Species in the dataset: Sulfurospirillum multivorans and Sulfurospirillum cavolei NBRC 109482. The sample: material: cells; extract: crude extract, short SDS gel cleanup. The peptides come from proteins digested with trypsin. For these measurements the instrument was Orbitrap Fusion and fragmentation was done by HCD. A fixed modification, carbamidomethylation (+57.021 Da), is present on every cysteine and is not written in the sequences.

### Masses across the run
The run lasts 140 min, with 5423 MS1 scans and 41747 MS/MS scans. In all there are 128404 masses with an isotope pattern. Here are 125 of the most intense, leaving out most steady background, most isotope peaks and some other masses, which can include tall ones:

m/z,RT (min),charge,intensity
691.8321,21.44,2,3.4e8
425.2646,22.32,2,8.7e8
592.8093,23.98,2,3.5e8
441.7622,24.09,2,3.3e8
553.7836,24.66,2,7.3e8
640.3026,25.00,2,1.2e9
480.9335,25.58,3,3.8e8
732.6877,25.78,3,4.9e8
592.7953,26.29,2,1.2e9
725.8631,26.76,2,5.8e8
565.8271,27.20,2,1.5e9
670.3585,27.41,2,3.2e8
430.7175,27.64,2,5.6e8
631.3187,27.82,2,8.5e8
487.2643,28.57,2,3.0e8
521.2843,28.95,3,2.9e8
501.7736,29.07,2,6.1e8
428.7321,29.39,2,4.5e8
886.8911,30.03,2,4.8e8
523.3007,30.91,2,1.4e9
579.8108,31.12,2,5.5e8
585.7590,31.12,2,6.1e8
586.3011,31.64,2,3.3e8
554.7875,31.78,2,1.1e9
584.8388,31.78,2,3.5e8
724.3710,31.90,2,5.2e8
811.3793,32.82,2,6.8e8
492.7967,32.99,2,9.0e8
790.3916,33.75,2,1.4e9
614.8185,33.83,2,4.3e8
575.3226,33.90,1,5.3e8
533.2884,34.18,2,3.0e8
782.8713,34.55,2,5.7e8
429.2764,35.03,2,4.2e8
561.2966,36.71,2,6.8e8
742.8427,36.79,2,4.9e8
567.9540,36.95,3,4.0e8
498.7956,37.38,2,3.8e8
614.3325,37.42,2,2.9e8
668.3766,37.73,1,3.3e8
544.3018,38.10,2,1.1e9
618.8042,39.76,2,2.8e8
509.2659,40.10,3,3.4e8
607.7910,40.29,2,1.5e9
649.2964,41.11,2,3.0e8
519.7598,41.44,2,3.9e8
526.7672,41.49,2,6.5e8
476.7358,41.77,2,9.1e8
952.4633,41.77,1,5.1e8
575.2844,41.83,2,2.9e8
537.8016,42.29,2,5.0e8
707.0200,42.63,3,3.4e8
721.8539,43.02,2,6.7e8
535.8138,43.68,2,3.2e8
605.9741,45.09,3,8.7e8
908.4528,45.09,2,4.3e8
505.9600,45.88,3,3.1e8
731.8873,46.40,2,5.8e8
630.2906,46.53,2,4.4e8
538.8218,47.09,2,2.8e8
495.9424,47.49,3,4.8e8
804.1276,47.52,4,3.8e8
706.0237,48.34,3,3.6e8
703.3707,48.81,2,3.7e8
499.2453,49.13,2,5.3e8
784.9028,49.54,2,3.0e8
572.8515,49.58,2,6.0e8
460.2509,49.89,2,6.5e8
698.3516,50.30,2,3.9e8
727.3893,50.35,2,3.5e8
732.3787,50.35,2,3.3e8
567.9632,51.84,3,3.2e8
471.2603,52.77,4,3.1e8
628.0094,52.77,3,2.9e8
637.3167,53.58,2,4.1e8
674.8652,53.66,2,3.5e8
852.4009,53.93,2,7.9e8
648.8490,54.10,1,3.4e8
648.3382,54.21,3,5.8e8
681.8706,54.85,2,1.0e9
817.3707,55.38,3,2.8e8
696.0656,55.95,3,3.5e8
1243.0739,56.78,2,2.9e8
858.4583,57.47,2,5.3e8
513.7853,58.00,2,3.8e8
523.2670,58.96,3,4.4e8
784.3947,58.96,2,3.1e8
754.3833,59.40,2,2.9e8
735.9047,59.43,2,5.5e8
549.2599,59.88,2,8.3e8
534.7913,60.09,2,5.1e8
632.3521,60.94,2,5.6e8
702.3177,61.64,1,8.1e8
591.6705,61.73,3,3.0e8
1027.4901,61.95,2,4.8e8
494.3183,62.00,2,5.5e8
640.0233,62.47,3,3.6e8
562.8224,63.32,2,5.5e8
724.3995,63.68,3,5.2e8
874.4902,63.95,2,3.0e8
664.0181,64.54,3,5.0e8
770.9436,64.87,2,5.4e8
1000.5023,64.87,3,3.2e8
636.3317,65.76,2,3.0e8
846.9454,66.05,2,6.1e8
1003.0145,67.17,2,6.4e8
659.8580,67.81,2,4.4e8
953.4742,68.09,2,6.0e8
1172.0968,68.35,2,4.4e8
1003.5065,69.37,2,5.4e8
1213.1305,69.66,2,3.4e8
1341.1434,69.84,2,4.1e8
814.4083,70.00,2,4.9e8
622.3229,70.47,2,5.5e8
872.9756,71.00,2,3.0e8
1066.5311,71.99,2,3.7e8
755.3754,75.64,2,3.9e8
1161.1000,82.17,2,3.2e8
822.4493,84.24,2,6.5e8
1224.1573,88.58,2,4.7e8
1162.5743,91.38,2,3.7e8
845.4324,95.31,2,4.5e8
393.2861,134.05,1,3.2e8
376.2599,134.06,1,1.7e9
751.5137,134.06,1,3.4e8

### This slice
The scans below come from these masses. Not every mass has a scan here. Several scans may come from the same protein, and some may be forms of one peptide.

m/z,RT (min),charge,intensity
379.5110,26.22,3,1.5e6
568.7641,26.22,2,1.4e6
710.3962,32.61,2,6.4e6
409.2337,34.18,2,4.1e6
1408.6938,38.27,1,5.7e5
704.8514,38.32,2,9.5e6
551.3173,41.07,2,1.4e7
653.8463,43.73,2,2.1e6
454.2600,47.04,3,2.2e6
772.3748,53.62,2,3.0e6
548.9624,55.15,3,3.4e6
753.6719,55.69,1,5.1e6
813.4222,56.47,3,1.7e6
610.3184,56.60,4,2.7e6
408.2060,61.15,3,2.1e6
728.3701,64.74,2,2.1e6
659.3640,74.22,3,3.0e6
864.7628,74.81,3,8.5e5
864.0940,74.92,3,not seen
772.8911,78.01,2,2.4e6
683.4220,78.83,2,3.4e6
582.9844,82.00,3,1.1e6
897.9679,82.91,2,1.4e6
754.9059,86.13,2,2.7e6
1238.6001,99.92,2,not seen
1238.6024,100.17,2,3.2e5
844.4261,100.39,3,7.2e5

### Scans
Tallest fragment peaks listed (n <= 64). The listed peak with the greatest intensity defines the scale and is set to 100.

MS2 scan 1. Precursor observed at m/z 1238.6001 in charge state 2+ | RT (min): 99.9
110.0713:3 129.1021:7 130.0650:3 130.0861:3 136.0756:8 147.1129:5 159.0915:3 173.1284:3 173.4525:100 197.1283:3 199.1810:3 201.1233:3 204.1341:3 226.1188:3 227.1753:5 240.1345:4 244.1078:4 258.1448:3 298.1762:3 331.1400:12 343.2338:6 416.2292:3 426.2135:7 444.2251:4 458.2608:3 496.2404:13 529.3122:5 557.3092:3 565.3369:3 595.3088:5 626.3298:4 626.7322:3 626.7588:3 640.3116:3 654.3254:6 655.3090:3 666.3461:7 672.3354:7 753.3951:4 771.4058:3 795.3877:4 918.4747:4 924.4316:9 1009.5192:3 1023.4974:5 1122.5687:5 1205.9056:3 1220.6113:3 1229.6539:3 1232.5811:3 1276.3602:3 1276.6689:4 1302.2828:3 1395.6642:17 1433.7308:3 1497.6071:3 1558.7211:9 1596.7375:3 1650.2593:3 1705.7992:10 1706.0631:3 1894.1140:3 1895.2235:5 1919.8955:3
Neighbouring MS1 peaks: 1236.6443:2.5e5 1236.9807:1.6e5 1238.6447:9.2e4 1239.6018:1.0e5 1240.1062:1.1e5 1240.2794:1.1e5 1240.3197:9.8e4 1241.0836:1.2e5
Interpretation: WGSLLDVFYGTDVVEEAVGYEK, 0.99
Peaks accounted for: 129.1021: y1-H2O, 130.0861: y1-NH3, 136.0756: imm Y, 147.1129: y1, 159.0915: imm W, 173.1284: internal-SL-CO, 199.1810: internal-LL-CO, 201.1233: internal-SL, 227.1753: internal-LL, 244.1078: b2, 258.1448: y2-H2O, 331.1400: b3, 416.2292: a4, 426.2135: b4-H2O, 444.2251: b4, 496.2404: y4, 529.3122: a5, 557.3092: b5, 595.3088: y5, 654.3254: b6-H2O, 666.3461: y6, 672.3354: b6, 753.3951: b7-H2O, 771.4058: b7, 795.3877: y7, 918.4747: b8, 924.4316: y8, 1023.4974: y9, 1122.5687: y10, 1395.6642: y13, 1558.7211: y14, 1705.7992: y15, 1919.8955: y17

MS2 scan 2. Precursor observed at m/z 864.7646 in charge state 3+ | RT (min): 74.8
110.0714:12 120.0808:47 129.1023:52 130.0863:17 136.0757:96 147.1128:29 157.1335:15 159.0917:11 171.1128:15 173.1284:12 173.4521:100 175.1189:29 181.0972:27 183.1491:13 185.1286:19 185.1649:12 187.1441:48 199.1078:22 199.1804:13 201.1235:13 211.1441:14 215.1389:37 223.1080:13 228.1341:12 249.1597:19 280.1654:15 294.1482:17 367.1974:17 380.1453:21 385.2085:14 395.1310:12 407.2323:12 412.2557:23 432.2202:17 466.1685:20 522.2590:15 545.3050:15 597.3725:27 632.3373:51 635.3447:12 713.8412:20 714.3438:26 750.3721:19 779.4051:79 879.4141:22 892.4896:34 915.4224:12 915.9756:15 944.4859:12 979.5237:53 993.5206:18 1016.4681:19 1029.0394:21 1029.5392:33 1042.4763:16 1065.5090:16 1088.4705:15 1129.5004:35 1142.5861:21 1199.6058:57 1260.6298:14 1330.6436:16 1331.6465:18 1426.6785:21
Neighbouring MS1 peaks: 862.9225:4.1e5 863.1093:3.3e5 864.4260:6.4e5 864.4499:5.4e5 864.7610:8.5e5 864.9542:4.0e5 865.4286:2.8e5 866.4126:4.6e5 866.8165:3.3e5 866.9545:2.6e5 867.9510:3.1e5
Interpretation: KNGALISMESGTAMGYSLFSLQER picked at isotope +2, 0.99
Peaks accounted for: 120.0808: imm F, 136.0757: imm Y, 175.1189: y1, 432.2202: y3, 545.3050: y4, 597.3725: b6, 632.3373: y5, 779.4051: y6, 879.4141: y16-H2O 2+, 892.4896: y7, 944.4859: b9, 979.5237: y8, 1142.5861: y9, 1199.6058: y10, 1260.6298: b13, 1330.6436: y11, 1331.6465: y11 iso1

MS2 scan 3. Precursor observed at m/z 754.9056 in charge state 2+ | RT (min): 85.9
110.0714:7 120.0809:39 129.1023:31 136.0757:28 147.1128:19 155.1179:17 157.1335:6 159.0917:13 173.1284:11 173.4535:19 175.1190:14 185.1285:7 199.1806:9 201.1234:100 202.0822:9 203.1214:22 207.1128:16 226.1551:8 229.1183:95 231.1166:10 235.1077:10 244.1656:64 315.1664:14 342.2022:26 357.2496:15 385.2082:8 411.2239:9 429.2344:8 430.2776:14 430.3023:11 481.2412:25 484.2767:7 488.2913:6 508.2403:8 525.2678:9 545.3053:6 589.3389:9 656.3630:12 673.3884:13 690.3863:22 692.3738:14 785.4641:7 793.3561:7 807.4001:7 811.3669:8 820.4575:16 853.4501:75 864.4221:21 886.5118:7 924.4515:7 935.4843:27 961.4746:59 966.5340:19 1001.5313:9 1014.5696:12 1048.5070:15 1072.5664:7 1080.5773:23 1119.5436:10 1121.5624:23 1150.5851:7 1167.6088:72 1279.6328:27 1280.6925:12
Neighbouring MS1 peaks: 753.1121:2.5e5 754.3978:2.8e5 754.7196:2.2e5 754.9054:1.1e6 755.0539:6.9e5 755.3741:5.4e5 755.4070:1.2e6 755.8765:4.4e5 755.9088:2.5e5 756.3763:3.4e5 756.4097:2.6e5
Interpretation: DLISNIYTTMLPK, 0.99
Peaks accounted for: 129.1023: y1-H2O, 136.0757: imm Y, 147.1128: y1, 201.1234: a2, 202.0822: internal-SN, 226.1551: y2-H2O, 229.1183: b2, 244.1656: y2, 315.1664: internal-ISN, 342.2022: b3, 357.2496: y3, 411.2239: b4-H2O, 429.2344: b4, 488.2913: y4, 525.2678: b5-H2O, 589.3389: y5, 656.3630: b6, 690.3863: y6, 853.4501: y7, 966.5340: y8, 1080.5773: y9, 1150.5851: y10-NH3, 1167.6088: y10, 1280.6925: y11

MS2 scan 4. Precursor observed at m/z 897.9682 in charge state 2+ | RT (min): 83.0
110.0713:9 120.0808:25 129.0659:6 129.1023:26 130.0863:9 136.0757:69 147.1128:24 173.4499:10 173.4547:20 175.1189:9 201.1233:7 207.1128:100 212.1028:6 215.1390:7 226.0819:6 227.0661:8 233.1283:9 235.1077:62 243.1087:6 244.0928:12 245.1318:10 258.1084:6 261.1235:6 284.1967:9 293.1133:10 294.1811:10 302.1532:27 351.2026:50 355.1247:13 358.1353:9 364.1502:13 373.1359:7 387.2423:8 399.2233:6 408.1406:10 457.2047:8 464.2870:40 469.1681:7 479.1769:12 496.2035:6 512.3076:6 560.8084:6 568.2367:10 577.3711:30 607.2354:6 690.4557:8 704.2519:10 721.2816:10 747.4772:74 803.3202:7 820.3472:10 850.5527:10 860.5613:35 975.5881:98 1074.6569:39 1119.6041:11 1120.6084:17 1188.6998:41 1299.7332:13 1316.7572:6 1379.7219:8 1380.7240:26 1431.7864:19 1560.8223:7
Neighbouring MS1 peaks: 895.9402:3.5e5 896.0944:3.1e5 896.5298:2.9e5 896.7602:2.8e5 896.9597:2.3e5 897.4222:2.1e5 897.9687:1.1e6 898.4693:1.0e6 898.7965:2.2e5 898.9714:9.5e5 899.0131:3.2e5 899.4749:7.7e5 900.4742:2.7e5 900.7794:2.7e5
Interpretation: AYEDQNVDIGLLLGFK, 0.99
Peaks accounted for: 120.0808: imm F, 129.1023: y1-H2O, 130.0863: y1-NH3, 136.0757: imm Y, 147.1128: y1, 207.1128: a2, 235.1077: b2, 243.1087: internal-QN, 244.0928: internal-DQ, 284.1967: internal-IGL, 293.1133: internal-YE, 294.1811: y2, 351.2026: y3, 355.1247: internal-EDQ-H2O, 358.1353: internal-DQN, 364.1502: b3, 373.1359: internal-EDQ, 399.2233: internal-DIGL, 408.1406: internal-YED, 457.2047: internal-DQNV, 464.2870: y4, 479.1769: b4, 577.3711: y5, 607.2354: b5, 690.4557: y6, 704.2519: b6-NH3, 721.2816: b6, 747.4772: y7, 803.3202: b7-NH3, 820.3472: b7, 860.5613: y8, 975.5881: y9, 1074.6569: y10, 1188.6998: y11, 1299.7332: y12-NH3, 1316.7572: y12, 1431.7864: y13, 1560.8223: y14

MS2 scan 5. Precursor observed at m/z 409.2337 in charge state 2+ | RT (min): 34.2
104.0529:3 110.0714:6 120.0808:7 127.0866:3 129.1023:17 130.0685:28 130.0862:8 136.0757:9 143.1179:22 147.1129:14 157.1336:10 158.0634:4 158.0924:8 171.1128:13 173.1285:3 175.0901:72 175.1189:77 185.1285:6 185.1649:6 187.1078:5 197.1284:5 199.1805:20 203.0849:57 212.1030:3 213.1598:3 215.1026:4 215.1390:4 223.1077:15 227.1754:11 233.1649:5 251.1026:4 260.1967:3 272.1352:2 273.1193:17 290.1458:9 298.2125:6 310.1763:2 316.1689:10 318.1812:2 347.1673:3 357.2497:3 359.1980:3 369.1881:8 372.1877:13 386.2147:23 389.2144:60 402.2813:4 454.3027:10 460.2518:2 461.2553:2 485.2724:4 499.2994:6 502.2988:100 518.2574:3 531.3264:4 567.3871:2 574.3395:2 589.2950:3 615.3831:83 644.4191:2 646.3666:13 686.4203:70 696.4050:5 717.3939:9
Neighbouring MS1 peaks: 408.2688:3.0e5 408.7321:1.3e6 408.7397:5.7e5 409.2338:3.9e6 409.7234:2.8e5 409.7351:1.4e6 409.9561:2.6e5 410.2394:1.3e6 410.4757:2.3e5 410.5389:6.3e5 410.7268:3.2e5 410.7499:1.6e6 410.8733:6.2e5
Interpretation: MAIIVDR, 0.99
Peaks accounted for: 104.0529: imm M, 157.1336: internal-AI-CO, 158.0924: y1-NH3, 175.0901: a2, 175.1189: y1, 185.1285: internal-AI, 185.1649: internal-IV-CO, 187.1078: internal-VD-CO, 199.1805: internal-II-CO, 203.0849: b2, 213.1598: internal-IV, 215.1026: internal-VD, 227.1754: internal-II, 272.1352: y2-H2O, 273.1193: y2-NH3, 290.1458: y2, 298.2125: internal-AII, 316.1689: b3, 372.1877: y3-NH3, 389.2144: y3, 485.2724: y4-NH3, 502.2988: y4, 615.3831: y5, 686.4203: y6

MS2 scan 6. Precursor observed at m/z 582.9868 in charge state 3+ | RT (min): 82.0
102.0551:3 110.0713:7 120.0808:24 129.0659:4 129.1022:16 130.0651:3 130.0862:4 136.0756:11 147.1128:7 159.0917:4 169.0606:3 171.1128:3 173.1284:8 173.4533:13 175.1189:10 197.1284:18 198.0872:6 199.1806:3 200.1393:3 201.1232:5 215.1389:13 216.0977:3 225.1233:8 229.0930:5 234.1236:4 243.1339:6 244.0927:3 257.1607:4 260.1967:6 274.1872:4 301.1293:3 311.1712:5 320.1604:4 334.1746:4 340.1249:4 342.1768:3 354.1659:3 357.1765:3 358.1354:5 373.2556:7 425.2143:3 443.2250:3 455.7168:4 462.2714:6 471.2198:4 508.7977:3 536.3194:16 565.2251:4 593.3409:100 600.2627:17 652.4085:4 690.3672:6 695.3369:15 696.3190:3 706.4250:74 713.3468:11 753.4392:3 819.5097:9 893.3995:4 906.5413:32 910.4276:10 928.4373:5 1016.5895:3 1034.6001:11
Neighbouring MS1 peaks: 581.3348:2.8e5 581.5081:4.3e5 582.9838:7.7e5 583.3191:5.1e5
Interpretation: EIENNIQSILGYVVR, 0.99
Peaks accounted for: 102.0551: a1, 136.0756: imm Y, 171.1128: internal-LG, 173.1284: internal-SI-CO, 175.1189: y1, 198.0872: internal-QS-H2O, 201.1232: internal-SI, 215.1389: a2, 216.0977: internal-QS, 225.1233: b2-H2O, 229.0930: internal-NN, 243.1339: b2, 244.0927: internal-EN, 257.1607: y2-NH3, 274.1872: y2, 320.1604: internal-GYV, 334.1746: internal-LGY, 340.1249: internal-ENN-H2O, 342.1768: internal-NNI, 354.1659: b3-H2O, 357.1765: internal-IEN, 358.1354: internal-ENN, 373.2556: y3, 443.2250: internal-NIQS, 471.2198: internal-IENN, 508.7977: y9-H2O 2+, 536.3194: y4, 593.3409: y5, 600.2627: b5, 695.3369: b6-H2O, 696.3190: b6-NH3, 706.4250: y6, 713.3468: b6, 819.5097: y7, 906.5413: y8, 910.4276: b8-H2O, 928.4373: b8, 1016.5895: y9-H2O, 1034.6001: y9

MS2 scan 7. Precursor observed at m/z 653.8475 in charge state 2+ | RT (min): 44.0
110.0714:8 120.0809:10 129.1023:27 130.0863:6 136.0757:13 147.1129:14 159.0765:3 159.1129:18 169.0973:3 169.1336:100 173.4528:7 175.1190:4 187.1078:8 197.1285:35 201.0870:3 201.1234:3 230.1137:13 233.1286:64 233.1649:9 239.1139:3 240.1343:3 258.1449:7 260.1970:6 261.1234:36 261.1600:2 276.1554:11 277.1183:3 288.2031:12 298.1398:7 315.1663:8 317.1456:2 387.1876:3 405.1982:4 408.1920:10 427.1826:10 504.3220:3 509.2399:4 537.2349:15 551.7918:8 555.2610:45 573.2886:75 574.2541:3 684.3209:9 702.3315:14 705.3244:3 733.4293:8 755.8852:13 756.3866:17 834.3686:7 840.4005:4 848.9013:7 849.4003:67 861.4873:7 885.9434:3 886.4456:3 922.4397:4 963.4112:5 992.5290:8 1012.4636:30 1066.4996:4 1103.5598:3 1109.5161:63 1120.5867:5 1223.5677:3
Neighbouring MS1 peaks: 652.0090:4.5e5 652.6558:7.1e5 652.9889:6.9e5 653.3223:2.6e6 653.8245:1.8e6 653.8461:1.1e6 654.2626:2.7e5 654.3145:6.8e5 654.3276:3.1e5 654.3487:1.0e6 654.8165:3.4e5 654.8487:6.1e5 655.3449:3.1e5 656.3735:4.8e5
Interpretation: SVQMQTQMILK, 0.90
Peaks accounted for: 129.1023: y1-H2O, 130.0863: y1-NH3, 147.1129: y1, 159.1129: a2, 169.0973: b2-H2O, 187.1078: b2, 260.1970: y2, 298.1398: b3-NH3, 315.1663: b3, 504.3220: y4, 551.7918: y9-H2O 2+, 733.4293: y6, 861.4873: y7, 992.5290: y8, 1103.5598: y9-NH3, 1120.5867: y9

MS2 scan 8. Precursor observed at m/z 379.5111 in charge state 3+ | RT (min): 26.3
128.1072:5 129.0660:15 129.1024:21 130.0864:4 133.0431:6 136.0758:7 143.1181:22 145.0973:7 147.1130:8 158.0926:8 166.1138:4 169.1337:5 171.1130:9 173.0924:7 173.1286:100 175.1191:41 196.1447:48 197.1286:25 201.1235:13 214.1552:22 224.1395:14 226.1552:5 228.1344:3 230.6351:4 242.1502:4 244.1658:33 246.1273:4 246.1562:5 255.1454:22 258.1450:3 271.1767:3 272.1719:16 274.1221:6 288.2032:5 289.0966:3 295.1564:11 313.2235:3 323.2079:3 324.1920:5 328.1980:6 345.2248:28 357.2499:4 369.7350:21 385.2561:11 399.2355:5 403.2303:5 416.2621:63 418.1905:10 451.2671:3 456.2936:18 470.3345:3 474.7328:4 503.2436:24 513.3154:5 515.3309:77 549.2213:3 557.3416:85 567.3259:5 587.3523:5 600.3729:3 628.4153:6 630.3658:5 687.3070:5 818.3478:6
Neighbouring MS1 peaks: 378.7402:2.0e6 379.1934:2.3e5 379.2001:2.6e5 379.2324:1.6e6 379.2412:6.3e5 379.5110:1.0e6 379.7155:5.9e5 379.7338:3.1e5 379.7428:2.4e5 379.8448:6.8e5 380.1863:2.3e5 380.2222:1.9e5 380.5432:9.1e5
Interpretation: MGIMDEERR, 0.90
Peaks accounted for: 158.0926: y1-NH3, 166.1138: y2 2+, 175.1191: y1, 230.6351: y3 2+, 295.1564: y4 2+, 418.1905: y6 2+, 474.7328: y7 2+, 503.2436: y8 2+, 687.3070: y5-NH3, 818.3478: y6-NH3
Likely interfering peptide: QIVAGIR, 2+, precursor 378.74. Ions: 242.1502: b2, 288.2032: y2, 345.2248: y3, 416.2621: y4, 515.3309: y5, 628.4153: y6

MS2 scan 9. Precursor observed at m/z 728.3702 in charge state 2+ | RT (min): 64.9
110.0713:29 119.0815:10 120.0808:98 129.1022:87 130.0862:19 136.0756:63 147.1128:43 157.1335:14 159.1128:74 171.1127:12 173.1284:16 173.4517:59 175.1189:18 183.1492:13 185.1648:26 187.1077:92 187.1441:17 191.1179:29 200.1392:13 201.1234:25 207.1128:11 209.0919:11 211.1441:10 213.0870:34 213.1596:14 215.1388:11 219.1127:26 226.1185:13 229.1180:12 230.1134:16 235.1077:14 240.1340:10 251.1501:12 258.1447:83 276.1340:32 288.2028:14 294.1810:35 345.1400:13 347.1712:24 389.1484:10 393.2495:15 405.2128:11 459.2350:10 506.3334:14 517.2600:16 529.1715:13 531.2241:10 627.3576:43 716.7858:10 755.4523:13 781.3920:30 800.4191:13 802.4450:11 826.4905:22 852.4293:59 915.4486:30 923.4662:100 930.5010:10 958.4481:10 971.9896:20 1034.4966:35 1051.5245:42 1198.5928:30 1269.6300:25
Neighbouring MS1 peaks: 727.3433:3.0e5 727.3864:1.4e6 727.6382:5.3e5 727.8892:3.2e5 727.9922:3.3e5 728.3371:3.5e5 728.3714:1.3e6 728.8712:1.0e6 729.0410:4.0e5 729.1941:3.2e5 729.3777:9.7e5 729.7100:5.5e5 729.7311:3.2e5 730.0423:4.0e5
Interpretation: SVAFQAACDLVFK, 0.99
Peaks accounted for: 120.0808: imm F, 129.1022: y1-H2O, 130.0862: y1-NH3, 147.1128: y1, 159.1128: a2, 171.1127: internal-VA, 185.1648: internal-LV-CO, 187.1077: b2, 191.1179: internal-AF-CO, 201.1234: internal-DL-CO, 213.1596: internal-LV, 219.1127: internal-AF, 229.1180: internal-DL, 240.1340: b3-H2O, 258.1447: b3, 276.1340: internal-FQ, 294.1810: y2, 347.1712: internal-AFQ, 389.1484: internal-CDL, 393.2495: y3, 405.2128: b4, 506.3334: y4, 517.2600: y9-H2O 2+, 781.3920: y6, 852.4293: y7, 923.4662: y8, 1034.4966: y9-NH3, 1051.5245: y9, 1198.5928: y10, 1269.6300: y11

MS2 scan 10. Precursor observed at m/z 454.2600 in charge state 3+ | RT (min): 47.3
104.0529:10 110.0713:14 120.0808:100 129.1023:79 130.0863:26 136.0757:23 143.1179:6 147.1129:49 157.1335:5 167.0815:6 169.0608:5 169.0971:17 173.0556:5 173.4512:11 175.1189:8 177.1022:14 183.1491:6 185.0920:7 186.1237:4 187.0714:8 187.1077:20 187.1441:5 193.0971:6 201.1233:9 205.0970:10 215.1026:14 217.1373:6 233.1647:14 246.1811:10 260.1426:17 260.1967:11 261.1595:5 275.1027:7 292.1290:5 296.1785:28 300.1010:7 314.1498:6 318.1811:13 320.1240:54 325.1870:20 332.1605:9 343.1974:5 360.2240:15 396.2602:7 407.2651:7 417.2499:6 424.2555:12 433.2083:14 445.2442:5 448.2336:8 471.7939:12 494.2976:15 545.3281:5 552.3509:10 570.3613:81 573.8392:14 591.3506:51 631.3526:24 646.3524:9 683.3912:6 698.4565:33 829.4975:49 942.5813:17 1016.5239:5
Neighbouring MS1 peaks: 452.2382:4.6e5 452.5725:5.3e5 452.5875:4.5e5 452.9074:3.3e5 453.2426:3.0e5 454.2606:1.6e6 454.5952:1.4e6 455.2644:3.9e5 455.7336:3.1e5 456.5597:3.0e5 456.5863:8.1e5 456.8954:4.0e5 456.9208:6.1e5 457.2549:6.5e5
Interpretation: VDGFIMKPINVK, 0.99
Peaks accounted for: 104.0529: imm M, 120.0808: imm F, 129.1023: y1-H2O, 130.0863: y1-NH3, 147.1129: y1, 173.0556: internal-DG, 177.1022: internal-GF-CO, 187.1077: a2, 205.0970: internal-GF, 215.1026: b2, 233.1647: internal-FI-CO, 246.1811: y2, 260.1426: internal-MK, 261.1595: internal-FI, 318.1811: internal-GFI, 320.1240: internal-DGF, 325.1870: internal-PIN, 343.1974: y3-NH3, 360.2240: y3, 424.2555: internal-PINV, 433.2083: internal-DGFI, 471.7939: y8 2+, 545.3281: y9 2+, 570.3613: y5, 573.8392: y10 2+, 631.3526: y11 2+, 698.4565: y6, 829.4975: y7, 942.5813: y8

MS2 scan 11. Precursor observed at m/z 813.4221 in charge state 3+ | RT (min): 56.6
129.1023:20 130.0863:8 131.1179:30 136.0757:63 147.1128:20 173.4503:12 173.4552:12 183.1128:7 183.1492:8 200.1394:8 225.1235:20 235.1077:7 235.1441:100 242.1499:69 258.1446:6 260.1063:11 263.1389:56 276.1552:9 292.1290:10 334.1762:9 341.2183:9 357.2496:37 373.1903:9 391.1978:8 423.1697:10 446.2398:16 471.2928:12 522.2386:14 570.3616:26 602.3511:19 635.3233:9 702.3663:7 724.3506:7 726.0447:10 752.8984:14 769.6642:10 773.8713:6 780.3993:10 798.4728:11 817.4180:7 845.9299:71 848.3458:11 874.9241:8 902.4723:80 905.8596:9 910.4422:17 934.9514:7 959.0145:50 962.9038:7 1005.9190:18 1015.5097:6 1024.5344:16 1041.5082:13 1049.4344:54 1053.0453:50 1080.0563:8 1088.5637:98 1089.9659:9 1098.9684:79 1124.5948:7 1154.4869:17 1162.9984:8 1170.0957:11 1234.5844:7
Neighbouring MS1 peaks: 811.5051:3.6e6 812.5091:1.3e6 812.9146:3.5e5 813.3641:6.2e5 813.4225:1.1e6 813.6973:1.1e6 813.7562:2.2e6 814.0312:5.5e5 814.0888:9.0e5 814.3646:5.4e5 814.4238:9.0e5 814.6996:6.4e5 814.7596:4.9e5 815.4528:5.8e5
Interpretation: VYAGMIIGEHSRPNDLDVNPIK, 0.99
Peaks accounted for: 129.1023: y1-H2O, 130.0863: y1-NH3, 136.0757: imm Y, 147.1128: y1, 235.1077: internal-YA, 235.1441: a2, 260.1063: internal-AGM, 263.1389: b2, 292.1290: internal-YAG, 334.1762: b3, 357.2496: y3, 373.1903: b4-H2O, 391.1978: b4, 423.1697: internal-YAGM, 471.2928: y4, 522.2386: b5, 570.3616: y5, 635.3233: b6, 702.3663: y19 3+, 726.0447: y20 3+, 752.8984: y13 2+, 780.3993: y21 3+, 798.4728: y7, 817.4180: y14 2+, 845.9299: y15 2+, 902.4723: y16 2+, 934.9514: b17 2+, 959.0145: y17 2+, 1024.5344: y18 2+, 1041.5082: b19 2+, 1053.0453: y19 2+, 1080.0563: y20-NH3 2+, 1088.5637: y20 2+, 1124.5948: y10, 1170.0957: y21 2+

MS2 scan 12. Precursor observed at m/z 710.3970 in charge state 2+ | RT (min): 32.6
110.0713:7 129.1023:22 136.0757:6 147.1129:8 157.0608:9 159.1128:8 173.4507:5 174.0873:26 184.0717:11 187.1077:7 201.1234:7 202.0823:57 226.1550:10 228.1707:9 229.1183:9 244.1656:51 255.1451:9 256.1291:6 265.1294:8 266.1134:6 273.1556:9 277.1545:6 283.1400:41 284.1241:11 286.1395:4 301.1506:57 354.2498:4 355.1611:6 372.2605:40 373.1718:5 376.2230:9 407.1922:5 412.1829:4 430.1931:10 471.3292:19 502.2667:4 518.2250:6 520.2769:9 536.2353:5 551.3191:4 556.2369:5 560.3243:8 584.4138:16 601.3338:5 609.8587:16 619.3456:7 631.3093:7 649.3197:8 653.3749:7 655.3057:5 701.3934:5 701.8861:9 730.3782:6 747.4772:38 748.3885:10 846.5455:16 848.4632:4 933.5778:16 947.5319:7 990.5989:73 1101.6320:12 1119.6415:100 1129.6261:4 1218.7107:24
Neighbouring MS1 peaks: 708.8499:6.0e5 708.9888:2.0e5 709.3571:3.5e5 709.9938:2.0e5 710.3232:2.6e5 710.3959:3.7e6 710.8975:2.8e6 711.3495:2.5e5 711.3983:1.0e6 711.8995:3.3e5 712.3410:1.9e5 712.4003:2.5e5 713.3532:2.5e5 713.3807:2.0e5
Interpretation: NSVEGSVYIVKPK, 0.99
Peaks accounted for: 129.1023: y1-H2O, 136.0757: imm Y, 147.1129: y1, 159.1128: internal-SV-CO, 174.0873: a2, 184.0717: b2-H2O, 187.1077: internal-SV, 201.1234: internal-VE-CO, 202.0823: b2, 226.1550: y2-H2O, 228.1707: internal-VK, 229.1183: internal-VE, 244.1656: y2, 273.1556: a3, 277.1545: internal-YI, 283.1400: b3-H2O, 284.1241: b3-NH3, 286.1395: internal-VEG, 301.1506: b3, 354.2498: y3-H2O, 372.2605: y3, 373.1718: internal-SVEG, 376.2230: internal-VYI, 407.1922: internal-GSVY, 412.1829: b4-H2O, 430.1931: b4, 471.3292: y4, 551.3191: y10-H2O 2+, 556.2369: b6-H2O, 560.3243: y10 2+, 584.4138: y5, 609.8587: y11 2+, 653.3749: y12 2+, 655.3057: b7-H2O, 701.3934: parent-H2O 2+, 701.8861: parent-NH3 2+, 747.4772: y6, 846.5455: y7, 933.5778: y8, 990.5989: y9, 1101.6320: y10-H2O, 1119.6415: y10, 1218.7107: y11

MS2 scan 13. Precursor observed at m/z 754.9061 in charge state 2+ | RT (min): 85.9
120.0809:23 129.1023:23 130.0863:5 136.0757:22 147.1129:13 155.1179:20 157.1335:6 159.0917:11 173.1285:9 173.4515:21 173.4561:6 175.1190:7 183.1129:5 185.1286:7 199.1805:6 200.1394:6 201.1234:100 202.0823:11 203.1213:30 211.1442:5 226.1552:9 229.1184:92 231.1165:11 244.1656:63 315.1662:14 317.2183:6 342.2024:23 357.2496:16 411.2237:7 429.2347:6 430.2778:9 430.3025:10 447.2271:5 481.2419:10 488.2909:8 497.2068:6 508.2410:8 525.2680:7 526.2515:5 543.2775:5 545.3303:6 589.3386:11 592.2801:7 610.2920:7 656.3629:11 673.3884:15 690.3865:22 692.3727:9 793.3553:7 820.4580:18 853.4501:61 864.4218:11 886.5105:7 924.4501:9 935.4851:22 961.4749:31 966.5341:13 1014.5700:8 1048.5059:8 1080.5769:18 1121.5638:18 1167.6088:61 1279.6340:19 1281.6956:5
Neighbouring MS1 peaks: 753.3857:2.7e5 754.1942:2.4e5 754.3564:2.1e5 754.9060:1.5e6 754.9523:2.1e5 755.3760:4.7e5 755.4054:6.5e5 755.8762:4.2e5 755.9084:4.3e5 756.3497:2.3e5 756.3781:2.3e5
The same precursor as scan 3 and at about the same time. Recurring here: that scan's y3, y4, y5, y6, y7, y8, y9 and y10.
Interpretation: DLISNIYTTMLPK, 0.99
Peaks accounted for: 129.1023: y1-H2O, 130.0863: y1-NH3, 136.0757: imm Y, 147.1129: y1, 201.1234: a2, 202.0823: internal-SN, 211.1442: internal-LP, 226.1552: y2-H2O, 229.1184: b2, 244.1656: y2, 315.1662: internal-ISN, 342.2024: b3, 357.2496: y3, 411.2237: b4-H2O, 429.2347: b4, 447.2271: internal-TTML, 488.2909: y4, 497.2068: internal-YTTM, 525.2680: b5-H2O, 526.2515: b5-NH3, 543.2775: b5, 589.3386: y5, 656.3629: b6, 690.3865: y6, 853.4501: y7, 966.5341: y8, 1080.5769: y9, 1167.6088: y10
Likely interfering peptide: VMGTWDFGADLGLK, 2+, precursor 755.38. Ions: 231.1165: b2, 317.2183: y3, 430.3025: y4, 545.3303: y5, 673.3884: y7, 820.4580: y8, 935.4851: y9, 1121.5638: y10, 1279.6340: y12

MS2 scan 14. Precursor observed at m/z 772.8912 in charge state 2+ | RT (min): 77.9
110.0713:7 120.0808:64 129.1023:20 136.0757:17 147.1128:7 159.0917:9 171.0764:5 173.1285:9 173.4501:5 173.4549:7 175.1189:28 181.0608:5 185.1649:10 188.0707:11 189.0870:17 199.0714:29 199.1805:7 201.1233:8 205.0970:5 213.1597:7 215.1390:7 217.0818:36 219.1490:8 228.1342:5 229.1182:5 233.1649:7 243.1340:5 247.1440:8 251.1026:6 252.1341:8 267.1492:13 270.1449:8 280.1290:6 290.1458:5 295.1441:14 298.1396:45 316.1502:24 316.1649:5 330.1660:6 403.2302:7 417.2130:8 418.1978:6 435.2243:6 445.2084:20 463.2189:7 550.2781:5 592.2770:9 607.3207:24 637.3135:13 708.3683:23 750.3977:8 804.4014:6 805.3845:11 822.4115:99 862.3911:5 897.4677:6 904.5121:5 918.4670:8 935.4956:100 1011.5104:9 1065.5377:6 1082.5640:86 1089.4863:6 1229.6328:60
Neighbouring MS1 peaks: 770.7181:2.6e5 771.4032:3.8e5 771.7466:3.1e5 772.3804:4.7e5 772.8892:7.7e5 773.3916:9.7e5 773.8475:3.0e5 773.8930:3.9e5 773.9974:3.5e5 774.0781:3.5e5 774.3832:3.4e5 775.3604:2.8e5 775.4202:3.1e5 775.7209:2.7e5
Interpretation: ESVFFINTGFLDR, 0.99
Peaks accounted for: 120.0808: imm F, 175.1189: y1, 189.0870: a2, 199.0714: b2-H2O, 201.1233: internal-LD-CO, 205.0970: internal-GF, 217.0818: b2, 219.1490: internal-VF-CO, 228.1342: internal-IN, 229.1182: internal-LD, 247.1440: internal-VF, 267.1492: internal-FF-CO, 290.1458: y2, 295.1441: internal-FF, 298.1396: b3-H2O, 316.1502: b3, 403.2302: y3, 435.2243: a4, 445.2084: b4-H2O, 463.2189: b4, 592.2770: b5-H2O, 607.3207: y5, 708.3683: y6, 804.4014: y7-H2O, 805.3845: y7-NH3, 822.4115: y7, 918.4670: y8-NH3, 935.4956: y8, 1065.5377: y9-NH3, 1082.5640: y9, 1229.6328: y10

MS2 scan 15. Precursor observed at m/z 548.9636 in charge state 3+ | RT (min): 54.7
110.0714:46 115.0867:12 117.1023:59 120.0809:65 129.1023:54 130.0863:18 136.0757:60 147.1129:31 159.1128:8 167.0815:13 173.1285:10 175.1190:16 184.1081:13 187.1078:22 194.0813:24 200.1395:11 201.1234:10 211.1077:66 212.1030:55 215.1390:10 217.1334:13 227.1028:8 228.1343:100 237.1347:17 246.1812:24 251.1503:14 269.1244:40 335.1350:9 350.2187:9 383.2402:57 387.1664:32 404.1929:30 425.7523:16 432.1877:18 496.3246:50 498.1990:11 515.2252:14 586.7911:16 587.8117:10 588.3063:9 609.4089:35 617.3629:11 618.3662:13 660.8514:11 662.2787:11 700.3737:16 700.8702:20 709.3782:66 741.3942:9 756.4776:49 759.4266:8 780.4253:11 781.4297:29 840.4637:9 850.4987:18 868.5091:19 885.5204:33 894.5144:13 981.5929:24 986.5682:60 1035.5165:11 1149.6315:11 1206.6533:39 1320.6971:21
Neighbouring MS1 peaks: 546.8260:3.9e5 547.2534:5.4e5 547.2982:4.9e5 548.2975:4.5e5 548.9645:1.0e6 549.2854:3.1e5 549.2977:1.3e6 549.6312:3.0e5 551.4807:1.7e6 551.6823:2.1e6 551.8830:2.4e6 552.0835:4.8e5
Interpretation: VQPNGYTEFILHVK, 0.99
Peaks accounted for: 110.0714: imm H, 120.0809: imm F, 129.1023: y1-H2O, 130.0863: y1-NH3, 136.0757: imm Y, 147.1129: y1, 184.1081: internal-PN-CO, 200.1395: a2, 211.1077: b2-NH3, 212.1030: internal-PN, 228.1343: b2, 237.1347: internal-HV, 246.1812: y2, 251.1503: internal-LH, 269.1244: internal-PNG, 335.1350: internal-NGY, 350.2187: internal-LHV, 383.2402: y3, 432.1877: internal-PNGY, 496.3246: y4, 609.4089: y5, 660.8514: y11 2+, 662.2787: internal-PNGYTE, 700.3737: y12-H2O 2+, 700.8702: y12-NH3 2+, 709.3782: y12 2+, 756.4776: y6, 885.5204: y7, 986.5682: y8, 1149.6315: y9, 1206.6533: y10, 1320.6971: y11

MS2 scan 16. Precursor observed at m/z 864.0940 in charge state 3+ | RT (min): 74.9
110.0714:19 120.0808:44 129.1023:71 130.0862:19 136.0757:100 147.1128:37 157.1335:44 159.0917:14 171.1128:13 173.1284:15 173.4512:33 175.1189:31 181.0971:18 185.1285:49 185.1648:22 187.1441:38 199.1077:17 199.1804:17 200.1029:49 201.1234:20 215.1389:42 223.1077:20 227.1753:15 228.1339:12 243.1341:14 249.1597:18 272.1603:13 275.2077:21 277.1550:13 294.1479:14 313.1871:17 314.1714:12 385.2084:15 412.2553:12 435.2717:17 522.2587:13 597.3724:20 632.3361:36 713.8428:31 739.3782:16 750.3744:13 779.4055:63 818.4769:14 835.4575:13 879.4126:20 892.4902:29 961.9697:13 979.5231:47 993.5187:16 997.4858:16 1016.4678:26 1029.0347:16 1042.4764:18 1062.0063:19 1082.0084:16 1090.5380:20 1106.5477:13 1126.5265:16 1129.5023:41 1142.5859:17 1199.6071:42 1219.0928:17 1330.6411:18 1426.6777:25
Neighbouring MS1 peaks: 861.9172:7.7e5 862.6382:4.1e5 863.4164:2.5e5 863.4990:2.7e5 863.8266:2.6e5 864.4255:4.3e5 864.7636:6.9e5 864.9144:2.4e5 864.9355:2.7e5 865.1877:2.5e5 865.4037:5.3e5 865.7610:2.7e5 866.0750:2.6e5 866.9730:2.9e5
Interpretation: KNGALISMESGTAMGYSLFSLQER, 0.90
Peaks accounted for: 120.0808: imm F, 136.0757: imm Y, 175.1189: y1, 597.3724: b6, 632.3361: y5, 779.4055: y6, 879.4126: y16-H2O 2+, 892.4902: y7, 979.5231: y8, 1142.5859: y9, 1199.6071: y10, 1330.6411: y11

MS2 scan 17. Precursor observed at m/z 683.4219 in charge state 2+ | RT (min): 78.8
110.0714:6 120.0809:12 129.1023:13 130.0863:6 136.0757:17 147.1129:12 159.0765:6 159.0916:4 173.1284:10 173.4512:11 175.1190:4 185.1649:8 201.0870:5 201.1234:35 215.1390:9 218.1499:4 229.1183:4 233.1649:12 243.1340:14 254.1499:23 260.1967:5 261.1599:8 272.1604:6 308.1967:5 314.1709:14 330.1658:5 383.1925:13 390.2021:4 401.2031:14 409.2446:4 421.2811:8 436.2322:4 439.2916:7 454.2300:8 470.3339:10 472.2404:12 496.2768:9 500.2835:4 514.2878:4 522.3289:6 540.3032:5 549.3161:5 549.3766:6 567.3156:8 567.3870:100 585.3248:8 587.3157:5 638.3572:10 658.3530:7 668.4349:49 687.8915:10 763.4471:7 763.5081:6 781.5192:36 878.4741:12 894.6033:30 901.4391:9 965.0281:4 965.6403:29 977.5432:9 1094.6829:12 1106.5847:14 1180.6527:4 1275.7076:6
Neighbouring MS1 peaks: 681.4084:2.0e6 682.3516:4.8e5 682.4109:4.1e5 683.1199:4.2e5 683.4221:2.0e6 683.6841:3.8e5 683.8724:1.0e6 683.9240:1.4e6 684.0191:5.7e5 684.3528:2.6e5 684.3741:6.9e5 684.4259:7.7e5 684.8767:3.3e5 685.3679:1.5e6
Interpretation: ASLEALLTPPLLK, 0.99
Peaks accounted for: 129.1023: y1-H2O, 130.0863: y1-NH3, 147.1129: y1, 159.0765: b2, 173.1284: internal-SL-CO, 201.0870: internal-EA, 201.1234: internal-SL, 215.1390: internal-LT, 243.1340: internal-LE, 254.1499: b3-H2O, 260.1967: y2, 272.1604: b3, 308.1967: internal-PPL, 314.1709: internal-LEA, 330.1658: internal-SLE, 383.1925: b4-H2O, 401.2031: b4, 409.2446: internal-LTPP, 421.2811: internal-PPLL, 439.2916: y8-NH3 2+, 454.2300: b5-H2O, 470.3339: y4, 472.2404: b5, 567.3156: b6-H2O, 567.3870: y5, 585.3248: b6, 668.4349: y6, 763.5081: y7-H2O, 781.5192: y7, 894.6033: y8, 965.6403: y9, 1094.6829: y10
Likely interfering peptide: LFEVDTLIGGFR, 2+, precursor 683.87. Ions: 175.1190: y1, 261.1599: b2, 390.2021: b3, 436.2322: y4, 549.3161: y5, 763.4471: y7, 878.4741: y8, 977.5432: y9, 1106.5847: y10

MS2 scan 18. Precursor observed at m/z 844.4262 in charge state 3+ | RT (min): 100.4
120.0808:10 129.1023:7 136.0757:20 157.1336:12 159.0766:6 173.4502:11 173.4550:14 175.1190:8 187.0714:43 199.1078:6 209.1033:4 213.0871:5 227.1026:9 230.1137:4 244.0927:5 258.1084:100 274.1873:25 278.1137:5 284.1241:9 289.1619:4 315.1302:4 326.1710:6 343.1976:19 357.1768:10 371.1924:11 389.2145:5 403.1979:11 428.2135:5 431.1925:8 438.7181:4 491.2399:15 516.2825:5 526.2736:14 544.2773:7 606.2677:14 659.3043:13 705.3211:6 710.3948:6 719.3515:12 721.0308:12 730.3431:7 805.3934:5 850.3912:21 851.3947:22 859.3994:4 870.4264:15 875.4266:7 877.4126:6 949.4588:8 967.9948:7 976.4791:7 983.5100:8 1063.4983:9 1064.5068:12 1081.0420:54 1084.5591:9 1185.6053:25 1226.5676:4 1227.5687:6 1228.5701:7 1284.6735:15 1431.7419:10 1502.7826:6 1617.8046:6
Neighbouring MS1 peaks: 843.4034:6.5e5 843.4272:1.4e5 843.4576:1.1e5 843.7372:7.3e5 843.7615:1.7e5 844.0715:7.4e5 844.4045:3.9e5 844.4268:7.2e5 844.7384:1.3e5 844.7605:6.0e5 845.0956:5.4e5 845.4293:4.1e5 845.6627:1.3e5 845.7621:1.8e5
Interpretation: GEAIPEGFLDAFVTTLCAIHDVR, 0.99
Peaks accounted for: 120.0808: imm F, 159.0766: a2, 175.1190: y1, 187.0714: b2, 199.1078: internal-PE-CO, 227.1026: internal-PE, 230.1137: a3, 258.1084: b3, 274.1873: y2, 284.1241: internal-PEG, 343.1976: a4, 371.1924: b4, 389.2145: y3, 431.1925: internal-PEGF, 526.2736: y4, 544.2773: internal-PEGFL, 659.3043: internal-PEGFLD, 710.3948: y6, 870.4264: y7, 967.9948: y17 2+, 983.5100: y8, 1081.0420: y19 2+, 1084.5591: y9, 1185.6053: y10, 1284.6735: y11, 1431.7419: y12, 1502.7826: y13, 1617.8046: y14
Likely interfering peptide: QEVNSFVALGADAYNVMLDAMNR, 3+, precursor 843.40. Ions: 289.1619: y2, 357.1768: b3, 491.2399: y4, 606.2677: y5, 705.3211: b6, 719.3515: y6, 850.3912: y7, 875.4266: b8, 949.4588: y8, 1063.4983: y9, 1226.5676: y10

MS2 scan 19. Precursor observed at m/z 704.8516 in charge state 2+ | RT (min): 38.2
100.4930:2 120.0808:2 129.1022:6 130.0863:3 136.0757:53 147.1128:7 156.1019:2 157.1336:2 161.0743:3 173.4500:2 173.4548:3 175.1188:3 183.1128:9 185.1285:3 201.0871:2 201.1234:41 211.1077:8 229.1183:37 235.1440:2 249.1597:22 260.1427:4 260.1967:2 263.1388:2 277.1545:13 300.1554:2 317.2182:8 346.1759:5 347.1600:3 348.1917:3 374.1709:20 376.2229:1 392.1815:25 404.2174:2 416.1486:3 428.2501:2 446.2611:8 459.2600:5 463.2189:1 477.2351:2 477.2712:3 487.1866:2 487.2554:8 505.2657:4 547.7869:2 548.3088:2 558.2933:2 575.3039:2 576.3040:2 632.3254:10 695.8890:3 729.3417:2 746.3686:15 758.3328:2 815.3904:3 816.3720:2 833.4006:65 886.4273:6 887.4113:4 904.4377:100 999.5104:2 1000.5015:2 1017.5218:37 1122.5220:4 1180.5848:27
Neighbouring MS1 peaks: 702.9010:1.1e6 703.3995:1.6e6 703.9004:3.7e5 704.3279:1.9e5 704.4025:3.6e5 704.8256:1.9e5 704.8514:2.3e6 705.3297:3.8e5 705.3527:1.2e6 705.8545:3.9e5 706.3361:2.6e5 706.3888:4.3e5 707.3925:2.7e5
Interpretation: EVYLASNGEEGLK, 0.99
Peaks accounted for: 129.1022: y1-H2O, 130.0863: y1-NH3, 136.0757: imm Y, 147.1128: y1, 157.1336: internal-LA-CO, 185.1285: internal-LA, 201.1234: a2, 211.1077: b2-H2O, 229.1183: b2, 235.1440: internal-VY-CO, 249.1597: internal-YL-CO, 260.1967: y2, 263.1388: internal-VY, 277.1545: internal-YL, 300.1554: internal-EGL, 317.2182: y3, 348.1917: internal-YLA, 374.1709: b3-H2O, 376.2229: internal-VYL, 392.1815: b3, 428.2501: y4-H2O, 446.2611: y4, 477.2712: a4, 487.2554: b4-H2O, 505.2657: b4, 548.3088: a5, 558.2933: b5-H2O, 575.3039: y5, 576.3040: b5, 632.3254: y6, 729.3417: y7-NH3, 746.3686: y7, 815.3904: y8-H2O, 816.3720: y8-NH3, 833.4006: y8, 886.4273: y9-H2O, 887.4113: y9-NH3, 904.4377: y9, 999.5104: y10-H2O, 1000.5015: y10-NH3, 1017.5218: y10, 1180.5848: y11

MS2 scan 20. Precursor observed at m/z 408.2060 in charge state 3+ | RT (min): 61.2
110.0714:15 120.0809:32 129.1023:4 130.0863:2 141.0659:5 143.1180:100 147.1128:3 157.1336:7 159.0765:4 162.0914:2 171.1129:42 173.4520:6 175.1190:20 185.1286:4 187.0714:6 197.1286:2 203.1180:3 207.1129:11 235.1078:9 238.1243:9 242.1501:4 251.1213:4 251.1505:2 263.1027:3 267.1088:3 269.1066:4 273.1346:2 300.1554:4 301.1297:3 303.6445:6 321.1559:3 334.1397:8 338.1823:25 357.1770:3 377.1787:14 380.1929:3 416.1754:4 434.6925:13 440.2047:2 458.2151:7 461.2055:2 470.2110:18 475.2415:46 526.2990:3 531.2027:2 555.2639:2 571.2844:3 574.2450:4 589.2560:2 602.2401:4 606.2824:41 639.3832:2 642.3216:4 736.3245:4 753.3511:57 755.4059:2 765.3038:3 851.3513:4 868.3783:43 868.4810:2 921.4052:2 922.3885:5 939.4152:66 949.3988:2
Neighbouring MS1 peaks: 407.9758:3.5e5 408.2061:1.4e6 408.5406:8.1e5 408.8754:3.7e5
Interpretation: LGIADFMHYR, 0.99
Peaks accounted for: 110.0714: imm H, 120.0809: imm F, 143.1180: a2, 157.1336: internal-IA-CO, 159.0765: internal-AD-CO, 171.1129: b2, 175.1190: y1, 185.1286: internal-IA, 187.0714: internal-AD, 235.1078: internal-DF-CO, 238.1243: y3 2+, 242.1501: internal-GIA, 263.1027: internal-DF, 269.1066: internal-MH, 273.1346: internal-HY-CO, 300.1554: internal-IAD, 301.1297: internal-HY, 303.6445: y4 2+, 321.1559: y2-NH3, 334.1397: internal-ADF, 338.1823: y2, 357.1770: internal-GIAD, 377.1787: y5 2+, 416.1754: internal-FMH, 434.6925: y6 2+, 458.2151: y3-NH3, 461.2055: y7-H2O 2+, 470.2110: y7 2+, 475.2415: y3, 531.2027: internal-DFMH, 555.2639: y9 2+, 589.2560: y4-NH3, 606.2824: y4, 736.3245: y5-NH3, 753.3511: y5, 851.3513: y6-NH3, 868.3783: y6, 921.4052: y7-H2O, 922.3885: y7-NH3, 939.4152: y7

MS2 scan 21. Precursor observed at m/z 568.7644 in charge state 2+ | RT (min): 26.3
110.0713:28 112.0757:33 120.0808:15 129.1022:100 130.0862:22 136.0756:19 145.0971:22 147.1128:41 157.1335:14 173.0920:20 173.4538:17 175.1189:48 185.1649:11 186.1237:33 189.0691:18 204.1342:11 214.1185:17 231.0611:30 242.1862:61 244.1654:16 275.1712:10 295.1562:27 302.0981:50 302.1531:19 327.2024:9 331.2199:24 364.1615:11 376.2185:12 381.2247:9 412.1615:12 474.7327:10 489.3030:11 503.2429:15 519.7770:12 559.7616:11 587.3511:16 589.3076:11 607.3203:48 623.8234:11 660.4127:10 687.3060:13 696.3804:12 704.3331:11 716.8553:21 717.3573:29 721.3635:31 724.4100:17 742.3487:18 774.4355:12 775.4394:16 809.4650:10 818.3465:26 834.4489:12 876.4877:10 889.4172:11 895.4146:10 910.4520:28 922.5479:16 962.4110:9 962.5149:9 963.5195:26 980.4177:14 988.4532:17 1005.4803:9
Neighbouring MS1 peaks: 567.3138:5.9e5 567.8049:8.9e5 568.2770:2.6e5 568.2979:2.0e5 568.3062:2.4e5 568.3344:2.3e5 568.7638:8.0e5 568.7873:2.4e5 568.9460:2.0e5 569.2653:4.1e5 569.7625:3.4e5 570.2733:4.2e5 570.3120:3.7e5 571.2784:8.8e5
Same neutral mass as scan 8, at another charge and at about the same time. The peaks in common include that scan's y1, y4 2+, y7 2+ and y8 2+.
Interpretation: MGIMDEERR, 0.99
Peaks accounted for: 175.1189: y1, 189.0691: b2, 295.1562: y4 2+, 302.1531: b3, 331.2199: y2, 474.7327: y7 2+, 503.2429: y8 2+, 559.7616: parent-H2O 2+, 589.3076: y4, 687.3060: y5-NH3, 704.3331: y5, 818.3465: y6-NH3, 962.4110: b8, 988.4532: y8-NH3, 1005.4803: y8
Likely interfering peptide: ATSTDAVLTAGK, 2+, precursor 567.80. Ions: 147.1128: y1, 173.0920: b2, 204.1342: y2, 275.1712: y3, 376.2185: y4, 489.3030: y5, 774.4355: y8, 962.5149: y10

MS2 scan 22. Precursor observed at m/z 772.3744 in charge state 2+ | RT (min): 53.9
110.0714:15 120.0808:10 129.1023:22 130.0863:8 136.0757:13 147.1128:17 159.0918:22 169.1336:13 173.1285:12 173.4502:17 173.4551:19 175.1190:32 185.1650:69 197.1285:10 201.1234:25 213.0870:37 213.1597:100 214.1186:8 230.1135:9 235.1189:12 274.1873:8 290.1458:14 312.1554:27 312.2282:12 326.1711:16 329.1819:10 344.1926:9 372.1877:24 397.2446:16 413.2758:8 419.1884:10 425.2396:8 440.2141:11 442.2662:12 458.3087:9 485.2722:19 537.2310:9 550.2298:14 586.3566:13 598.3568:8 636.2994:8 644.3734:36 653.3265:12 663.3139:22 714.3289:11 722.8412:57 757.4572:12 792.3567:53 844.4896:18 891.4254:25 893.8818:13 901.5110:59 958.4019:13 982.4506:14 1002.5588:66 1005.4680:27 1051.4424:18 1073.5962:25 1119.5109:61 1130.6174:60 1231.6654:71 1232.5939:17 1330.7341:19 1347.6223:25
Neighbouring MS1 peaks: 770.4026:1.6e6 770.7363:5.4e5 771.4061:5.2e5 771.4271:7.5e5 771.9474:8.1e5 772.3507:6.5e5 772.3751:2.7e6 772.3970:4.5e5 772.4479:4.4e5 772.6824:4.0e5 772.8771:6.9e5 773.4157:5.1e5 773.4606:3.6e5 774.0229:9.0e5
Interpretation: VPDINNVELMEDR, 0.99
Peaks accounted for: 169.1336: a2, 175.1190: y1, 197.1285: b2, 290.1458: y2, 312.1554: b3, 326.1711: internal-PDI, 397.2446: a4, 419.1884: y3, 425.2396: b4, 440.2141: internal-PDIN, 550.2298: y4, 636.2994: b6-NH3, 653.3265: b6, 663.3139: y5, 714.3289: y12-NH3 2+, 722.8412: y12 2+, 792.3567: y6, 891.4254: y7, 1005.4680: y8, 1119.5109: y9, 1232.5939: y10, 1347.6223: y11

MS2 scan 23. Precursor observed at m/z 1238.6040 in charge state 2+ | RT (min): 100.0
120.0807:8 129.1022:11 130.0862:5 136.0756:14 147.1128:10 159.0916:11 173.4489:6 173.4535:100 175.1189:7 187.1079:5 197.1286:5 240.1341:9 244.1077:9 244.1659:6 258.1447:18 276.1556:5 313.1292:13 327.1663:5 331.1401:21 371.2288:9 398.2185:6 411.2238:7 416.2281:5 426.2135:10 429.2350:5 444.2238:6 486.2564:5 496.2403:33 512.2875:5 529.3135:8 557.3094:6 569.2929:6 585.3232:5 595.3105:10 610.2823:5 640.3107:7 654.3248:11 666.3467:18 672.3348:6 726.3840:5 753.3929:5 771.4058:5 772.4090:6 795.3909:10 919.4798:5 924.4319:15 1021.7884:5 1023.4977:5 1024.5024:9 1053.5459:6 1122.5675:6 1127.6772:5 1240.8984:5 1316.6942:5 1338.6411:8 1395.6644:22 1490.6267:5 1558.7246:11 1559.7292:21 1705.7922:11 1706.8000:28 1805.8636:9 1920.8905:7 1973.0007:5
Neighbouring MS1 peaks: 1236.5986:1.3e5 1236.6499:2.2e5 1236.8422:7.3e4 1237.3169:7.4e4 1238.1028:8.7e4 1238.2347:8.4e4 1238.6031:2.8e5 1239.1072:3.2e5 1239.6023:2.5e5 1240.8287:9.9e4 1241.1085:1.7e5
Same precursor as scan 1 and at about the same time. The peaks in common include that scan's y6, y7, y8, y9, y10, y13, y14 and y15.
Interpretation: WGSLLDVFYGTDVVEEAVGYEK, 0.99
Peaks accounted for: 120.0807: imm F, 129.1022: y1-H2O, 130.0862: y1-NH3, 136.0756: imm Y, 147.1128: y1, 159.0916: imm W, 244.1077: b2, 258.1447: y2-H2O, 276.1556: y2, 313.1292: b3-H2O, 331.1401: b3, 371.2288: internal-GSLL, 416.2281: a4, 426.2135: b4-H2O, 429.2350: internal-SLLD, 444.2238: b4, 496.2403: y4, 529.3135: a5, 557.3094: b5, 595.3105: y5, 654.3248: b6-H2O, 666.3467: y6, 672.3348: b6, 753.3929: b7-H2O, 771.4058: b7, 795.3909: y7, 924.4319: y8, 1023.4977: y9, 1122.5675: y10, 1338.6411: y12, 1395.6644: y13, 1558.7246: y14, 1559.7292: y14 iso1, 1705.7922: y15

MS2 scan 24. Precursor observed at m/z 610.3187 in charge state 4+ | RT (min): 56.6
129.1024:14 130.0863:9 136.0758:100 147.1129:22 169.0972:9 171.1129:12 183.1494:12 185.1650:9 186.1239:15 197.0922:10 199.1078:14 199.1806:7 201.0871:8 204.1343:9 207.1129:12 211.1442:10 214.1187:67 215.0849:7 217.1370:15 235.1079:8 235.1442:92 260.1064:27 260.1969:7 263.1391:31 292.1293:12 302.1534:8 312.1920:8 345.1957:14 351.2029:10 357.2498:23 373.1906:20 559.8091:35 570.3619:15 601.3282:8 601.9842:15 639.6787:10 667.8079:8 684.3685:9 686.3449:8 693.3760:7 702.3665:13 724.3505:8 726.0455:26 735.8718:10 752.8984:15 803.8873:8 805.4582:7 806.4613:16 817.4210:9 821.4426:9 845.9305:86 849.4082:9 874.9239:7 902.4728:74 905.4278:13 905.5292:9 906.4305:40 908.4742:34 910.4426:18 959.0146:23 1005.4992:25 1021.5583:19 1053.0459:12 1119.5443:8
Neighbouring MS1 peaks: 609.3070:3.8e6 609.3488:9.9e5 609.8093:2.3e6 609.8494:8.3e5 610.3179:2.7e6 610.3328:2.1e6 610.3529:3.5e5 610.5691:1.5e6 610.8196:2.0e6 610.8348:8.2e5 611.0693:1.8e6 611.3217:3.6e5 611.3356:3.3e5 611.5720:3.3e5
The same neutral mass as scan 11, at another charge and at about the same time. The peaks in common include that scan's y13 2+, y14 2+, y15 2+, y16 2+, y17 2+, y19 2+, y19 3+ and y20 3+.
Interpretation: VYAGMIIGEHSRPNDLDVNPIK, 0.99
Peaks accounted for: 129.1024: y1-H2O, 130.0863: y1-NH3, 136.0758: imm Y, 147.1129: y1, 171.1129: internal-IG, 183.1494: internal-PI-CO, 186.1239: internal-VN-CO, 207.1129: internal-YA-CO, 211.1442: internal-PI, 214.1187: internal-VN, 235.1079: internal-YA, 235.1442: a2, 260.1064: internal-AGM, 260.1969: y2, 263.1391: b2, 292.1293: internal-YAG, 302.1534: internal-GMI, 357.2498: y3, 373.1906: b4-H2O, 570.3619: y5, 601.9842: y16 3+, 639.6787: y17 3+, 684.3685: y12 2+, 702.3665: y19 3+, 726.0455: y20 3+, 752.8984: y13 2+, 817.4210: y14 2+, 845.9305: y15 2+, 902.4728: y16 2+, 959.0146: y17 2+, 1053.0459: y19 2+

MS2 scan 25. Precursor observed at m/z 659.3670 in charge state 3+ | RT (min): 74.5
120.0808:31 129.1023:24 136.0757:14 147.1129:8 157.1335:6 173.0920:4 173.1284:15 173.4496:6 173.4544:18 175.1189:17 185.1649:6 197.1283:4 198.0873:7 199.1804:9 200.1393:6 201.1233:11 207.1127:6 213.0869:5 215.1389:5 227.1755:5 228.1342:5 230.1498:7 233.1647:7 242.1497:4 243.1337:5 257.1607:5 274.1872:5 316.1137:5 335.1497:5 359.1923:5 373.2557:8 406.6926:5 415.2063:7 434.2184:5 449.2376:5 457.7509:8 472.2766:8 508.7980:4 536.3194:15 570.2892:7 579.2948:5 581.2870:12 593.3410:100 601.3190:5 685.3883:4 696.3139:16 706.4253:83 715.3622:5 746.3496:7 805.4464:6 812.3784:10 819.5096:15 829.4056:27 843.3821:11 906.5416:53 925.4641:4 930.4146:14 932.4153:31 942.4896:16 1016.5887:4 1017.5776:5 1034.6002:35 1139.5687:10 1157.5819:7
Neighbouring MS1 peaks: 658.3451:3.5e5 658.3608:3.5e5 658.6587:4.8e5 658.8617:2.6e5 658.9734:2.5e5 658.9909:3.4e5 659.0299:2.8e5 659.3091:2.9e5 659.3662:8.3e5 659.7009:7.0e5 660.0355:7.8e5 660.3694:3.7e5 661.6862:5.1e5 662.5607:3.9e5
Against scan 6, the neutral mass is about 229.14 Da heavier. Shared peaks include that scan's y2, y3, y4, y5, y6, y7, y8 and y9. Moved by the same mass: scan 6's b2 to 472.2766 (b4 here), b5 to 829.4056 (b7 here), b6 to 942.4896 (b8 here), b8 to 1157.5819 (b10 here).
Interpretation: TKEIENNIQSILGYVVR, 0.99
Peaks accounted for: 136.0757: imm Y, 173.1284: internal-SI-CO, 175.1189: y1, 199.1804: internal-IL-CO, 200.1393: internal-NI-CO, 201.1233: internal-SI, 215.1389: internal-EI-CO, 227.1755: internal-IL, 228.1342: internal-NI, 230.1498: b2, 242.1497: internal-IQ, 243.1337: internal-EI, 257.1607: y2-NH3, 274.1872: y2, 359.1923: b3, 373.2557: y3, 406.6926: b7-NH3 2+, 415.2063: b7 2+, 472.2766: b4, 508.7980: y9-H2O 2+, 536.3194: y4, 570.2892: b10-H2O 2+, 579.2948: b10 2+, 593.3410: y5, 601.3190: b5, 706.4253: y6, 715.3622: b6, 812.3784: b7-NH3, 819.5096: y7, 829.4056: b7, 906.5416: y8, 925.4641: b8-NH3, 942.4896: b8, 1016.5887: y9-H2O, 1017.5776: y9-NH3, 1034.6002: y9, 1139.5687: b10-H2O, 1157.5819: b10

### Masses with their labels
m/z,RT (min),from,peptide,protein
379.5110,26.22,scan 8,MGIMDEERR,glcB
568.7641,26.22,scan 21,MGIMDEERR,glcB
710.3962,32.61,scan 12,NSVEGSVYIVKPK,glcB
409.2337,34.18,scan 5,MAIIVDR,glcB
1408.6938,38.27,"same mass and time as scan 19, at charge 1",EVYLASNGEEGLK,Two-component response regulator (A0AA86AKW2)
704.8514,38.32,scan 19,EVYLASNGEEGLK,Two-component response regulator (A0AA86AKW2)
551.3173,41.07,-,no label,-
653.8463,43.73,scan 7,SVQMQTQMILK,Two-component response regulator (A0AA86AKW2)
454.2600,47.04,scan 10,VDGFIMKPINVK,Two-component response regulator (A0AA86AKW2)
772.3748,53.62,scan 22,VPDINNVELMEDR,glcB
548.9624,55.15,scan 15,VQPNGYTEFILHVK,glcB
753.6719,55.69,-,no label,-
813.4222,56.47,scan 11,VYAGMIIGEHSRPNDLDVNPIK,bipA
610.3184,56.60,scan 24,VYAGMIIGEHSRPNDLDVNPIK,bipA
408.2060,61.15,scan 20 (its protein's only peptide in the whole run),LGIADFMHYR,"Lipoprotein releasing system, ATPase (A0AA86AKD1) (rests on one peptide)"
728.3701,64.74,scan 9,SVAFQAACDLVFK,glcB
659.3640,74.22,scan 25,TKEIENNIQSILGYVVR,glcB
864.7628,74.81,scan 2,KNGALISMESGTAMGYSLFSLQER picked at isotope +2,bipA
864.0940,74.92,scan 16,KNGALISMESGTAMGYSLFSLQER,bipA
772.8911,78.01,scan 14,ESVFFINTGFLDR,glcB
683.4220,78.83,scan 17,ASLEALLTPPLLK,glcB
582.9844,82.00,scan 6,EIENNIQSILGYVVR,glcB
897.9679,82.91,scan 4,AYEDQNVDIGLLLGFK,glcB
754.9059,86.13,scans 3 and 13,DLISNIYTTMLPK,Two-component response regulator (A0AA86AKW2)
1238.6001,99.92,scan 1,WGSLLDVFYGTDVVEEAVGYEK,glcB
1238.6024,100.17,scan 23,WGSLLDVFYGTDVVEEAVGYEK,glcB
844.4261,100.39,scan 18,GEAIPEGFLDAFVTTLCAIHDVR,glcB

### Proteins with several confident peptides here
- Scans 1, 4, 5, 6, 8, 9, 12, 14, 15, 17, 18, 21, 22, 23 and 25: 13 peptides of Malate synthase G (glcB, A0AA86DYH8). These scans cover residues 135-156, 355-377, 384-396, 426-434, 448-460, 488-503, 570-582, 591-607, 618-630, 661-667, 685-697 and 700-713 of its 722 residues.
- Scans 2, 11, 16 and 24: 2 peptides of Large ribosomal subunit assembly factor BipA (bipA, A0AA86ARL8). These scans cover residues 481-504 and 515-536 of its 599 residues.
- Scans 3, 7, 10, 13 and 19: 4 peptides of Two-component response regulator (SMUL_0170, A0AA86AKW2). These scans cover residues 19-29, 34-46 and 104-128 of its 219 residues.